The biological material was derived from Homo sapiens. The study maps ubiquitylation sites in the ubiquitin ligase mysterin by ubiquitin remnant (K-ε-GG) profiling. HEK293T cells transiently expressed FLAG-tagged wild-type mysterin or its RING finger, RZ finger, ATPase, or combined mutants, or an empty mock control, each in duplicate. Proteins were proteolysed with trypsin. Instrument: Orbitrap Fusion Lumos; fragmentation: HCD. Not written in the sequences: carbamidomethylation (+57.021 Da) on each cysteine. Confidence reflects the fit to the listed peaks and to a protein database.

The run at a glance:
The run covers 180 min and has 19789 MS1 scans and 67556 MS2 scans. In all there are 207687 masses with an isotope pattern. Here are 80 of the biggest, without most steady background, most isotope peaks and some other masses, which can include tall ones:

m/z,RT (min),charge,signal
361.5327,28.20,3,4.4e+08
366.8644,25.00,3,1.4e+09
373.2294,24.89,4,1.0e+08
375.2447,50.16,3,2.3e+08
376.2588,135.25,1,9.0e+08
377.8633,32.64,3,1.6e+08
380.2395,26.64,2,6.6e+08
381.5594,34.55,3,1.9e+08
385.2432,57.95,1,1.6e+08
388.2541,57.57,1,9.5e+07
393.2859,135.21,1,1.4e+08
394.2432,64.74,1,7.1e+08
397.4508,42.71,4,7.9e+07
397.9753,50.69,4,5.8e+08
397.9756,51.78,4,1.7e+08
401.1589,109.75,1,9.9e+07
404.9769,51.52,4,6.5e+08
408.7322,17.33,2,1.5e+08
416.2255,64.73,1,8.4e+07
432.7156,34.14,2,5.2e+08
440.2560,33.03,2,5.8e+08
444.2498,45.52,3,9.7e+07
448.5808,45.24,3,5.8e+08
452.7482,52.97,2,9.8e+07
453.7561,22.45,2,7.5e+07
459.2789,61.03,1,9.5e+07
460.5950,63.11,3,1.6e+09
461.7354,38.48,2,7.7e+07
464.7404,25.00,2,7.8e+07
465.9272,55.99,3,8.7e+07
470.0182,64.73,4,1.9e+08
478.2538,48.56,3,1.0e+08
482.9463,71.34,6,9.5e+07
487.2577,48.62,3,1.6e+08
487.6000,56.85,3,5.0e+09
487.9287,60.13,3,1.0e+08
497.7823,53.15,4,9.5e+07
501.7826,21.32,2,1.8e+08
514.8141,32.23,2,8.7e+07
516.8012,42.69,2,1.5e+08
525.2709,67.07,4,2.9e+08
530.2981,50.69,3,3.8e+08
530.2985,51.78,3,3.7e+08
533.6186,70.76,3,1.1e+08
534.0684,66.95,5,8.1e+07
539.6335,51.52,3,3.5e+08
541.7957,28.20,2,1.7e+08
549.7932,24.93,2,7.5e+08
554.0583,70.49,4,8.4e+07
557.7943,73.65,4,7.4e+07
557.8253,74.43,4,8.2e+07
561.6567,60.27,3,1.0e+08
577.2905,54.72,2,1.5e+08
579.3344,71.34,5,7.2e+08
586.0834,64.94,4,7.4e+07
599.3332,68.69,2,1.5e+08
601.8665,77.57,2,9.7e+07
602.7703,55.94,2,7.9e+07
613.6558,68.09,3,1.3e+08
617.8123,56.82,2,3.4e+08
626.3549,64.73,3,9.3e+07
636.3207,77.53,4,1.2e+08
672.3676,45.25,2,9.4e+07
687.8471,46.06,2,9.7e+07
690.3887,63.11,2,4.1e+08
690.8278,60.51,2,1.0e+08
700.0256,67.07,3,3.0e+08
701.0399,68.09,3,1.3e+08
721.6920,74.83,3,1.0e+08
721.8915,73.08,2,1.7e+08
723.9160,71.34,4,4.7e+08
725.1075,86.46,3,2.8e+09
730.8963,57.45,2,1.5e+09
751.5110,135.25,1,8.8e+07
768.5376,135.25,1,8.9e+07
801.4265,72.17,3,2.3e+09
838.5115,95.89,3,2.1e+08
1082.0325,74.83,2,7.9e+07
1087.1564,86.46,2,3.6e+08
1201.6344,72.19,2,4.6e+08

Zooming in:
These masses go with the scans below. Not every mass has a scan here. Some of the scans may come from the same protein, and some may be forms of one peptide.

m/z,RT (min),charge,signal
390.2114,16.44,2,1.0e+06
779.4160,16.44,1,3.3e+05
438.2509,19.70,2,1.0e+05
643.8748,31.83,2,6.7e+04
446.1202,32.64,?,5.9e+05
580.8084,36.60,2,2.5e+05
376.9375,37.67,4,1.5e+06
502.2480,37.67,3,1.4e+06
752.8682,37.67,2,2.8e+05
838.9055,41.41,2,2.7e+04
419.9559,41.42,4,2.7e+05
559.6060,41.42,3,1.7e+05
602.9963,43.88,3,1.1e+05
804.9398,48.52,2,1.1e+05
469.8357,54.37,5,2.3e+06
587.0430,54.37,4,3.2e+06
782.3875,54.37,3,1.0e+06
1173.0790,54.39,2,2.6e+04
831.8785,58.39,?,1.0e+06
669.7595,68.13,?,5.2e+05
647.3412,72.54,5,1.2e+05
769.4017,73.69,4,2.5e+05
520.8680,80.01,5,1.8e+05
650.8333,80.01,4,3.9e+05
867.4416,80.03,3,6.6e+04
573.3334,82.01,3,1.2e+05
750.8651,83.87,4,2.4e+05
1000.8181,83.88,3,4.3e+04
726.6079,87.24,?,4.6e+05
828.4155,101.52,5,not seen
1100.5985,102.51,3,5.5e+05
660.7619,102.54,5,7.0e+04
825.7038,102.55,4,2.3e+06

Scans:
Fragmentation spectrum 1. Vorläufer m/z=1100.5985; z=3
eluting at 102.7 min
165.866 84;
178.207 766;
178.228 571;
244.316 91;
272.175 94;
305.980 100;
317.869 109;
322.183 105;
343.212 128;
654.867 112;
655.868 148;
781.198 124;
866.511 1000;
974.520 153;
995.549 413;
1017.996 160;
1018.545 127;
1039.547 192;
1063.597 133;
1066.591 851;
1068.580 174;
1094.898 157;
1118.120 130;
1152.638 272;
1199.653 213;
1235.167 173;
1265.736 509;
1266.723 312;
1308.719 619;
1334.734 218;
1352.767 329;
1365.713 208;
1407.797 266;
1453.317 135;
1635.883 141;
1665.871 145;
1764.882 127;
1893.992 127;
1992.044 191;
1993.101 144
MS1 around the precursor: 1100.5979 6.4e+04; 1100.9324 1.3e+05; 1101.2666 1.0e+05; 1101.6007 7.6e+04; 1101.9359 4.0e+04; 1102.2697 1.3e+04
Shortlist:
* SLQELFLAHILSPWGAEVK[GG]AEPVEVVAPR (very strong, 99%)
Labelled peaks: [(866.511, "y8"), (1066.591, "y10"), (1308.719, "y11"), (1265.736, "b11"), (995.549, "y9"), (1352.767, "b12"), (1152.638, "b10"), (1407.797, "y12"), (1334.734, "b12-H2O"), (1199.653, "y21(2+)"), (1039.547, "b9"), (1992.044, "b18"), (1235.167, "y22(2+)"), (974.520, "y17(2+)"), (1635.883, "b14"), (343.212, "y3"), (654.867, "y11(2+)"), (272.175, "y2")]

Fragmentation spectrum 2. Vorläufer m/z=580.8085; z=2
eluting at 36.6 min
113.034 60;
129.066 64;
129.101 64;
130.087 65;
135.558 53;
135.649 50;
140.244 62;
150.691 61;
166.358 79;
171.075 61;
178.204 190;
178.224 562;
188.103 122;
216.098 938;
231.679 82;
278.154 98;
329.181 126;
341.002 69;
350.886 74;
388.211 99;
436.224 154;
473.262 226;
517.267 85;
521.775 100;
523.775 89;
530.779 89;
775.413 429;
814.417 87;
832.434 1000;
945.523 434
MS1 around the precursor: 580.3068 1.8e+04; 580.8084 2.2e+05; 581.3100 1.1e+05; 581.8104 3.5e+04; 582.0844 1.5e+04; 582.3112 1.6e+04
Shortlist:
* TNLGPK[GG]GTMK (very strong, 99%)
Labelled peaks: [(832.434, "y7"), (216.098, "b2"), (945.523, "y8"), (775.413, "y6"), (473.262, "y8(2+)"), (436.224, "y4"), (329.181, "b3"), (188.103, "a2"), (521.775, "y9-NH3(2+)"), (388.211, "y6(2+)"), (278.154, "y2"), (814.417, "y7-H2O"), (130.087, "y1-NH3"), (129.101, "y1-H2O")]

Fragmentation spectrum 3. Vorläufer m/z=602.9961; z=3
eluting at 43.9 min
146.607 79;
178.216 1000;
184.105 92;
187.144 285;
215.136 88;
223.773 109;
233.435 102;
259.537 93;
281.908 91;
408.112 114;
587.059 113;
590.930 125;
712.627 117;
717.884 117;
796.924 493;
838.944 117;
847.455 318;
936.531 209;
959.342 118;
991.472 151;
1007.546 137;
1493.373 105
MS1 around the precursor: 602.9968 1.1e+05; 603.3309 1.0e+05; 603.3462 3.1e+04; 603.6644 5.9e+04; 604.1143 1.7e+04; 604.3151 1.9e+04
Shortlist:
* LTGTANK[GG]ASLCISTKK (moderate, 80%)
* LTGTANKASLCISTK[GG]K (very weak, 5%)
Labelled peaks under the best match: [(796.924, "y14(2+)"), (847.455, "y15(2+)"), (187.144, "a2"), (936.531, "y8"), (1007.546, "y9"), (838.944, "y15-NH3(2+)"), (717.884, "y12(2+)"), (215.136, "b2")]

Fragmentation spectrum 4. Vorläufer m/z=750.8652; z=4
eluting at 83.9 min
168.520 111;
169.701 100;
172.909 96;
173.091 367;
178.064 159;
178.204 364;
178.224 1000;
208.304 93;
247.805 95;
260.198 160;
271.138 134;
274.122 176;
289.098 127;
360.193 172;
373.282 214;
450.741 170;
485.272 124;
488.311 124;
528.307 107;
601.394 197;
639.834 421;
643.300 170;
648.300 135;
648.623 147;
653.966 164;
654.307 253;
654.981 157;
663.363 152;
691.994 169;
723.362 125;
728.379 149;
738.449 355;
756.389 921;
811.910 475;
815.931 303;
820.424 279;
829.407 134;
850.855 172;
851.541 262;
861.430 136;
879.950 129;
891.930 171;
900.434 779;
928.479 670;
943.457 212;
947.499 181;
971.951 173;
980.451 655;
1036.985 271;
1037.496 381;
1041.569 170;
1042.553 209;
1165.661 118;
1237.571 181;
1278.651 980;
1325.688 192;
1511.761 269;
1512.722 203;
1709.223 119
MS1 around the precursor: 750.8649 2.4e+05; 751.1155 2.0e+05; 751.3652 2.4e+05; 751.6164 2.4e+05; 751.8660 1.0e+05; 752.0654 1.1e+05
Shortlist:
* TALK[GG]EDGVLCCQGECQWLHLDLIK (very strong, 99%)
Labelled peaks: [(756.389, "y12(2+)"), (900.434, "y14(2+)"), (928.479, "b8"), (980.451, "y15(2+)"), (811.910, "y13-NH3(2+)"), (1037.496, "y16(2+) isotope"), (173.091, "b2"), (738.449, "y6"), (820.424, "y13(2+)"), (1036.985, "y16(2+)"), (1511.761, "y12"), (851.541, "y7"), (373.282, "y3"), (943.457, "y22(3+)"), (601.394, "y5"), (1325.688, "y10"), (274.122, "internal LC"), (971.951, "y15-NH3(2+)"), (891.930, "y14-NH3(2+)"), (1041.569, "b9"), (653.966, "y15(3+)"), (260.198, "y2"), (663.363, "y10(2+)"), (829.407, "b7"), (289.098, "internal CQ"), (488.311, "y4"), (485.272, "internal LK[GG]E"), (1165.661, "y9"), (528.307, "b4")]

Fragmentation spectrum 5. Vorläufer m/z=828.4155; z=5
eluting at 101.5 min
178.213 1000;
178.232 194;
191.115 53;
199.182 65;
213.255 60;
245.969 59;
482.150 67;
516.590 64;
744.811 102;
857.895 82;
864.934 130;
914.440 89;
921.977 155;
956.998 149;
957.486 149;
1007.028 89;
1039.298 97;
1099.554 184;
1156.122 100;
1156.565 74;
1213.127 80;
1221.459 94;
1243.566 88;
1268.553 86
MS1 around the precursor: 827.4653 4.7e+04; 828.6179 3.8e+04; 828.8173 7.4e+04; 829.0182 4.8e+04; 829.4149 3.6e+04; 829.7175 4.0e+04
Shortlist:
* SANYCHTSQGDPIGLILLGEVALGNMYELK[GG]HASHISK (weak, 45%)
* SANYCHTSQGDPIGLILLGEVALGNMYELKHASHISK[GG] (very weak, 10%)
* another sequence or form (weak, 45%)
Labelled peaks under the best match: [(1099.554, "y19(2+)"), (956.998, "y16(2+)"), (864.934, "y14(2+)"), (744.811, "b14(2+)"), (1221.459, "b11"), (914.440, "b17(2+)"), (857.895, "b16(2+)")]

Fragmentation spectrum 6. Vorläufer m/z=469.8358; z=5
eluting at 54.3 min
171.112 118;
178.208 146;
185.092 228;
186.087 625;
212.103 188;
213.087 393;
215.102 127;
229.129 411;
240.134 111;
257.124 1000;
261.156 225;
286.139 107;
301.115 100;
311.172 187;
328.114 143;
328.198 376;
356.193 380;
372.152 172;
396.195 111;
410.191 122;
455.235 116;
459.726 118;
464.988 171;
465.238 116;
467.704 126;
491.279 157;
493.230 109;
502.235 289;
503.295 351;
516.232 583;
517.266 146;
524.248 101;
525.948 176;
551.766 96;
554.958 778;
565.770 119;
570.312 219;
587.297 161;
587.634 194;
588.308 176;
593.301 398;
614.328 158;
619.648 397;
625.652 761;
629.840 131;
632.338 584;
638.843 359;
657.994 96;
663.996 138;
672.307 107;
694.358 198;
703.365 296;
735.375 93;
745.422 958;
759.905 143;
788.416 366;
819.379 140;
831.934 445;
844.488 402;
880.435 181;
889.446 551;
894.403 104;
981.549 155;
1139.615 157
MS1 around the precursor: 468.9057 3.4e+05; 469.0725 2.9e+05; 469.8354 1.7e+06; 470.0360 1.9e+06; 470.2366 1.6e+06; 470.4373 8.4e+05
Shortlist:
* GGAAVDPDSGLEHSAHVLEK[GG]GGK (very strong, 98%)
Labelled peaks: [(257.124, "b4"), (745.422, "y6"), (554.958, "y15(3+)"), (625.652, "y17(3+)"), (186.087, "b3"), (632.338, "y5"), (889.446, "y16(2+)"), (831.934, "y15(2+)"), (229.129, "a4"), (844.488, "y7"), (593.301, "y16(3+)"), (213.087, "internal DP"), (356.193, "b5"), (328.198, "a5"), (788.416, "y14(2+)"), (638.843, "y11(2+)"), (503.295, "y4"), (703.365, "y12(2+)"), (185.092, "internal DP-CO"), (261.156, "y3"), (570.312, "y10(2+)"), (694.358, "y12-H2O(2+)"), (880.435, "y16-H2O(2+)"), (525.948, "y14(3+)"), (614.328, "y5-H2O"), (1139.615, "y10"), (491.279, "y8(2+)"), (981.549, "y8"), (328.114, "internal DPD"), (759.905, "y13(2+)"), (663.996, "y18(3+)"), (629.840, "y11-H2O(2+)"), (215.102, "internal VD"), (171.112, "internal AV"), (286.139, "internal AVD")]

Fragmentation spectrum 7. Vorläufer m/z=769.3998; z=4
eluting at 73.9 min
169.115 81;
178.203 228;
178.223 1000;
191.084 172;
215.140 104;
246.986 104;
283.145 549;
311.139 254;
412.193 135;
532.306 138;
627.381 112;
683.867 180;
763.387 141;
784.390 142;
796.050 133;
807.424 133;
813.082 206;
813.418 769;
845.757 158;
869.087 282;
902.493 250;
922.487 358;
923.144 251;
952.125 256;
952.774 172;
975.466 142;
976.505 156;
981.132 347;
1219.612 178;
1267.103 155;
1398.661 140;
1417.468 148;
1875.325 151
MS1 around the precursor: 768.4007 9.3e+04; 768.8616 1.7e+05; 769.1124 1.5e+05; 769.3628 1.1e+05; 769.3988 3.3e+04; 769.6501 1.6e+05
Shortlist:
* FYTLIPHDFGM[Oxidation]K[GG]KPPLLNNADSVQAK (very weak, 35%)
* FYTLIPHDFGM[Oxidation]KK[GG]PPLLNNADSVQAK (very weak, 25%)
* another sequence or form (weak, 40%)
Labelled peaks under the best match: [(283.145, "a2"), (311.139, "b2"), (813.082, "y21(3+)"), (683.867, "y13(2+)"), (976.505, "y25(3+)"), (532.306, "y5"), (412.193, "b3")]

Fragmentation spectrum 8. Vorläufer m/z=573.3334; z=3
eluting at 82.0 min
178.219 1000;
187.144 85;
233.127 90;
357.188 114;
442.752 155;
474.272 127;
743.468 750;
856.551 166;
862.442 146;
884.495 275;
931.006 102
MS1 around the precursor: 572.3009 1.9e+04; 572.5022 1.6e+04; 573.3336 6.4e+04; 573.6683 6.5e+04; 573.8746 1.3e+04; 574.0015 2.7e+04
Shortlist:
* GGK[GG]VFSATLGLVDIVK (weak, 60%)
* another sequence or form (weak, 40%)
Labelled peaks: [(743.468, "y7"), (856.551, "y8"), (862.442, "b8"), (357.188, "b3")]

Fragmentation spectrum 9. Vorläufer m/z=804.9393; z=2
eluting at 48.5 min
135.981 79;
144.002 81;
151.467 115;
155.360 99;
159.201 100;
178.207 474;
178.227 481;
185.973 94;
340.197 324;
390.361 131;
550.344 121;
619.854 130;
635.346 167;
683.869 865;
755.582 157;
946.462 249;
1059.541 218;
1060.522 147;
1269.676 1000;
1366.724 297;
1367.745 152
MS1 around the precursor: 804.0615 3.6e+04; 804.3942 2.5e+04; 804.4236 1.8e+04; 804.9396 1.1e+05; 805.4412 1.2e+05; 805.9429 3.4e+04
Shortlist:
* K[GG]PPLLNNADSVQAK (strong, 90%)
Labelled peaks: [(1269.676, "y12"), (683.869, "y13(2+)"), (340.197, "b2"), (1366.724, "y13"), (946.462, "y9"), (1059.541, "y10"), (635.346, "y12(2+)"), (1060.522, "b9-NH3"), (550.344, "b4")]

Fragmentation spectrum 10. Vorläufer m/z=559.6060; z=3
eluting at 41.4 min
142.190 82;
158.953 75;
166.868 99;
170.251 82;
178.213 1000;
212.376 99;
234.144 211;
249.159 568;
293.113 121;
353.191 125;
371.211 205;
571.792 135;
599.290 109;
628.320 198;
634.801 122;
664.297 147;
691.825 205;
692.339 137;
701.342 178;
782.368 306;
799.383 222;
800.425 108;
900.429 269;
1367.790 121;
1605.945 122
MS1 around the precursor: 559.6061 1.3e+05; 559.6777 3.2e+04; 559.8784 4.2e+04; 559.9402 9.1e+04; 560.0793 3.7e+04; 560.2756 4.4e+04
Shortlist:
* LYEEK[GG]TGNAWHSK (very strong, 99%)
Labelled peaks: [(249.159, "a2"), (782.368, "y12(2+)"), (900.429, "y8"), (799.383, "y7"), (234.144, "y2"), (691.825, "y11-H2O(2+)"), (628.320, "y5"), (664.297, "internal YEEK[GG]"), (571.792, "y9(2+)"), (353.191, "y3-H2O"), (293.113, "internal YE")]

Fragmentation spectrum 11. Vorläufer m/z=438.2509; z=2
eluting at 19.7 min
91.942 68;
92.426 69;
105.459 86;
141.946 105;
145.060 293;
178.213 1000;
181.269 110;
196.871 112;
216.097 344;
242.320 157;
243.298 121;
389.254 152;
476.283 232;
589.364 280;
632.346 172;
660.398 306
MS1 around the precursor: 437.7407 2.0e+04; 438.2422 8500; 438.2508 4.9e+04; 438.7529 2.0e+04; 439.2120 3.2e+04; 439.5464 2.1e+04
Shortlist:
* SGAALSK[GG]K (weak, 55%)
* SGAALSKK[GG] (weak, 45%)
Labelled peaks under the best match: [(216.097, "b3"), (660.398, "y5"), (145.060, "b2"), (589.364, "y4"), (476.283, "y3"), (389.254, "y2")]

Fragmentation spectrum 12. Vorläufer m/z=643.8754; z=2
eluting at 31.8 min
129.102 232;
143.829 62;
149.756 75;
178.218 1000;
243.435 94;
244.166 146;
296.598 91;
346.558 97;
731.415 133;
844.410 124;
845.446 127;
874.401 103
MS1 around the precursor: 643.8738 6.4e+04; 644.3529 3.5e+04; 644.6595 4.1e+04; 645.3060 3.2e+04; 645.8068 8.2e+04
Shortlist:
* KLTVNPGTK[GG]SK (weak, 55%)
* another sequence or form (weak, 45%)
Labelled peaks: [(129.102, "y1-H2O"), (731.415, "y6"), (845.446, "y7")]

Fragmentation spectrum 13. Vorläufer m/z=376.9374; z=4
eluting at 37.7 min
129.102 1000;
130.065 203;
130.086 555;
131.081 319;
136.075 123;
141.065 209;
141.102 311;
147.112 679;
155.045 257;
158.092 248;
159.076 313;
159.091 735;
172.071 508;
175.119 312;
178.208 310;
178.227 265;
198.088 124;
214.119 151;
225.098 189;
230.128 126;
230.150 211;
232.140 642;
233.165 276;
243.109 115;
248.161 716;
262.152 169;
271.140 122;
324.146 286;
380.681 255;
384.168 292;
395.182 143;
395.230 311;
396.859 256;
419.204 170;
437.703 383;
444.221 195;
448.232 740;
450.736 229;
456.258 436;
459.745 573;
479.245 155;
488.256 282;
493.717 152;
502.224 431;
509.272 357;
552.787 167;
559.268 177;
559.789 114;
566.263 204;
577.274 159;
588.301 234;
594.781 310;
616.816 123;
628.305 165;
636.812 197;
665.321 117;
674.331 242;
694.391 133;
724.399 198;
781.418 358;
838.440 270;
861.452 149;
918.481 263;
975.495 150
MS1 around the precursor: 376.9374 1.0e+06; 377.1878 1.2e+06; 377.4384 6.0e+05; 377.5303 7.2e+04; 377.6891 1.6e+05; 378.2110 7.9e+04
Shortlist:
* TGNAWHSK[GG]NFTK (very strong, 99%)
Labelled peaks: [(129.102, "y1-H2O"), (159.091, "immonium W"), (248.161, "y2"), (147.112, "y1"), (130.086, "y1-NH3"), (509.272, "y4"), (131.081, "a2"), (159.076, "b2"), (395.230, "y3"), (488.256, "y7(2+)"), (838.440, "y6"), (230.150, "y2-H2O"), (141.065, "b2-H2O"), (444.221, "internal SK[GG]N"), (479.245, "y7-H2O(2+)"), (975.495, "y7"), (395.182, "internal AWH"), (616.816, "y9(2+)"), (665.321, "y10-NH3(2+)"), (243.109, "internal GNA")]

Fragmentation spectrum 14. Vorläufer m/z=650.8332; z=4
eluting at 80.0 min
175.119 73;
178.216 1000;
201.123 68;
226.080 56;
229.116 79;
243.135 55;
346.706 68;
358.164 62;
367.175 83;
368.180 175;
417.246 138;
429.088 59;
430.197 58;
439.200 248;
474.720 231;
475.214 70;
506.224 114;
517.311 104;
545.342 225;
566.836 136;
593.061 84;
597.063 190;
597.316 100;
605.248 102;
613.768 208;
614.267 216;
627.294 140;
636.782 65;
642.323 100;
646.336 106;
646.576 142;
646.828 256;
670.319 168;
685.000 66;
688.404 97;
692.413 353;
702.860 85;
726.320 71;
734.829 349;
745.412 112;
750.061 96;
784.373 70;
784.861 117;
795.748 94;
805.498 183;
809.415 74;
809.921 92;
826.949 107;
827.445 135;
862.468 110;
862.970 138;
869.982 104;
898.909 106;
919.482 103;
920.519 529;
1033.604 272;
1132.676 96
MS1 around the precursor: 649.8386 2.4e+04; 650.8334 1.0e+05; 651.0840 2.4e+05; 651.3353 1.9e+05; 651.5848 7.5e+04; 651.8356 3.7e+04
Shortlist:
* NTHATTHNAYDLEVIDIFKIER (very strong, 99%)
Labelled peaks: [(920.519, "y7"), (692.413, "y5"), (734.829, "b13(2+)"), (1033.604, "y8"), (646.828, "precursor-NH3(4+) isotope"), (439.200, "b8(2+)"), (474.720, "b9(2+)"), (545.342, "y4"), (614.267, "b11(2+) isotope"), (613.768, "b11(2+)"), (597.063, "y20(4+)"), (805.498, "y6"), (646.576, "precursor-NH3(4+)"), (417.246, "y3"), (862.970, "y14(2+) isotope"), (566.836, "y9(2+)"), (827.445, "y13(2+) isotope"), (745.412, "y12(2+)"), (862.468, "y14(2+)"), (826.949, "y13(2+)"), (646.336, "precursor-H2O(4+)"), (517.311, "y8(2+)"), (919.482, "y15(2+)"), (605.248, "b11-NH3(2+)"), (597.316, "y20(4+) isotope"), (1132.676, "y9"), (750.061, "y19(3+)"), (795.748, "y20(3+)"), (809.415, "b21(3+)"), (175.119, "y1"), (726.320, "b13-NH3(2+)"), (784.373, "b14(2+)"), (346.706, "y5(2+)"), (358.164, "internal DLE"), (430.197, "b8-H2O(2+)"), (243.135, "internal LE")]

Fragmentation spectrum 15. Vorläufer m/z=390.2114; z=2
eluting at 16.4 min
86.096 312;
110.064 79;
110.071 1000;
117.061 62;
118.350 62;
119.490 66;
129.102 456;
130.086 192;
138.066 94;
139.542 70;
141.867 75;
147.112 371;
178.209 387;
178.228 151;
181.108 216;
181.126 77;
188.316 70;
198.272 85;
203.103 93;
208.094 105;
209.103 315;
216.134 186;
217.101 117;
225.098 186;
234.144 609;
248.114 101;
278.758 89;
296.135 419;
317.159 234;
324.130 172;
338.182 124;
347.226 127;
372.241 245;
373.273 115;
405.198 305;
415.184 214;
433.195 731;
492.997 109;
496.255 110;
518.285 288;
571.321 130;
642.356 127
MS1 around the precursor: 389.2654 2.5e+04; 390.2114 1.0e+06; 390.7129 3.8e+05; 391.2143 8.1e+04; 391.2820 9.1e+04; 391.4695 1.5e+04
Shortlist:
* HASHISK (very strong, 99%)
Labelled peaks: [(110.071, "immonium H"), (433.195, "b4"), (234.144, "y2"), (129.102, "y1-H2O"), (296.135, "b3"), (147.112, "y1"), (209.103, "b2"), (86.096, "immonium L/I"), (405.198, "a4"), (317.159, "b6(2+)"), (181.108, "a2"), (415.184, "b4-H2O"), (130.086, "y1-NH3"), (225.098, "internal SH"), (216.134, "y2-H2O"), (571.321, "y5"), (347.226, "y3"), (642.356, "y6"), (338.182, "internal SHI"), (217.101, "b4(2+)"), (208.094, "b4-H2O(2+)")]

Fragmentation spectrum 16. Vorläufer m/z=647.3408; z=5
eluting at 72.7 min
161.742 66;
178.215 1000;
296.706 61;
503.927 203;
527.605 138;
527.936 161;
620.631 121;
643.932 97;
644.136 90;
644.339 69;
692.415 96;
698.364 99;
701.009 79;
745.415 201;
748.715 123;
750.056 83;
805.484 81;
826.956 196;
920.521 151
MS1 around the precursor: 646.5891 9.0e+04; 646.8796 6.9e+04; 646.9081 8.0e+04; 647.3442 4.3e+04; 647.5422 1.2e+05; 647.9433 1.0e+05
Shortlist:
* K[GG]YVKNTHATTHNAYDLEVIDIFKIER (weak, 45%)
* KYVK[GG]NTHATTHNAYDLEVIDIFKIER (weak, 45%)
Labelled peaks under the best match: [(503.927, "b12(3+)"), (745.415, "y12(2+)"), (826.956, "y13(2+)"), (527.936, "b13(3+) isotope"), (920.521, "y7"), (527.605, "b13(3+)"), (698.364, "b11(2+)"), (643.932, "precursor-NH3(5+)"), (692.415, "y5"), (644.136, "precursor-NH3(5+) isotope"), (750.056, "y19(3+)"), (805.484, "y6"), (701.009, "b17(3+)"), (644.339, "precursor-NH3(5+) 2nd isotope")]

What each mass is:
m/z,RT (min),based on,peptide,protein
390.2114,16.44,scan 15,HASHISK,PARP1
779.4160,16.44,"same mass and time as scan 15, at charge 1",HASHISK,PARP1
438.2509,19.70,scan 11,SGAALSK[GG]K (site uncertain),PARP1
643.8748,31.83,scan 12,KLTVNPGTK[GG]SK (uncertain),"PARP1, if the peptide is right"
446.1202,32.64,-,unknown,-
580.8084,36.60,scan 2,TNLGPK[GG]GTMK,CCT6A (or a close relative)
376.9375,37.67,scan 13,TGNAWHSK[GG]NFTK,PARP1
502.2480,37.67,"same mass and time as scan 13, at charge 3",TGNAWHSK[GG]NFTK,PARP1
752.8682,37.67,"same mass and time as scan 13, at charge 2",TGNAWHSK[GG]NFTK,PARP1
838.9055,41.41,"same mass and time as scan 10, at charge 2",LYEEK[GG]TGNAWHSK,PARP1
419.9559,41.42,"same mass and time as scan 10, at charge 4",LYEEK[GG]TGNAWHSK,PARP1
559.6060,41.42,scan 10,LYEEK[GG]TGNAWHSK,PARP1
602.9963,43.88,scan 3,LTGTANK[GG]ASLCISTKK (site uncertain),PARP1
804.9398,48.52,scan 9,K[GG]PPLLNNADSVQAK,PARP1
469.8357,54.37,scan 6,GGAAVDPDSGLEHSAHVLEK[GG]GGK,PARP1
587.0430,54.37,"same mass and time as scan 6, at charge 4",GGAAVDPDSGLEHSAHVLEK[GG]GGK,PARP1
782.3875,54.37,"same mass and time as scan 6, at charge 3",GGAAVDPDSGLEHSAHVLEK[GG]GGK,PARP1
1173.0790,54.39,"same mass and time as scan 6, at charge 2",GGAAVDPDSGLEHSAHVLEK[GG]GGK,PARP1
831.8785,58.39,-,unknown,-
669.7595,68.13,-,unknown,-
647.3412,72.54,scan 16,K[GG]YVKNTHATTHNAYDLEVIDIFKIER (site uncertain),PARP1
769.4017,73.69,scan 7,FYTLIPHDFGM[Oxidation]K[GG]KPPLLNNADSVQAK (only a guess),"PARP1, if the peptide is right"
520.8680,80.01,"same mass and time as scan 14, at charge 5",NTHATTHNAYDLEVIDIFKIER,PARP1
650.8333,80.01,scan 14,NTHATTHNAYDLEVIDIFKIER,PARP1
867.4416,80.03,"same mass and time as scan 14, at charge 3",NTHATTHNAYDLEVIDIFKIER,PARP1
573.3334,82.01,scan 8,GGK[GG]VFSATLGLVDIVK (uncertain),"PARP1, if the peptide is right"
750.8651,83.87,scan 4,TALK[GG]EDGVLCCQGECQWLHLDLIK,SRM
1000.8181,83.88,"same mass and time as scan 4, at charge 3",TALK[GG]EDGVLCCQGECQWLHLDLIK,SRM
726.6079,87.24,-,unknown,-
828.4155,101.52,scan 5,SANYCHTSQGDPIGLILLGEVALGNMYELK[GG]HASHISK (only a guess),"PARP1, if the peptide is right"
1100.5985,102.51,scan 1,SLQELFLAHILSPWGAEVK[GG]AEPVEVVAPR,PARP1
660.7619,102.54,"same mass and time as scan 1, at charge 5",SLQELFLAHILSPWGAEVK[GG]AEPVEVVAPR,PARP1
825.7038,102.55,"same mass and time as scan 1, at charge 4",SLQELFLAHILSPWGAEVK[GG]AEPVEVVAPR,PARP1

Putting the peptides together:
- Scans 1, 3, 6, 9, 10, 11, 13, 14, 15 and 16: 10 peptides of Poly [ADP-ribose] polymerase 1 (PARP1, P09874). These scans cover residues 419-434, 468-496, 499-506, 529-551, 617-633, 748-761, 816-841 and 934-940 of its 1014 residues. Scans 5, 7, 8 and 12 may belong here too.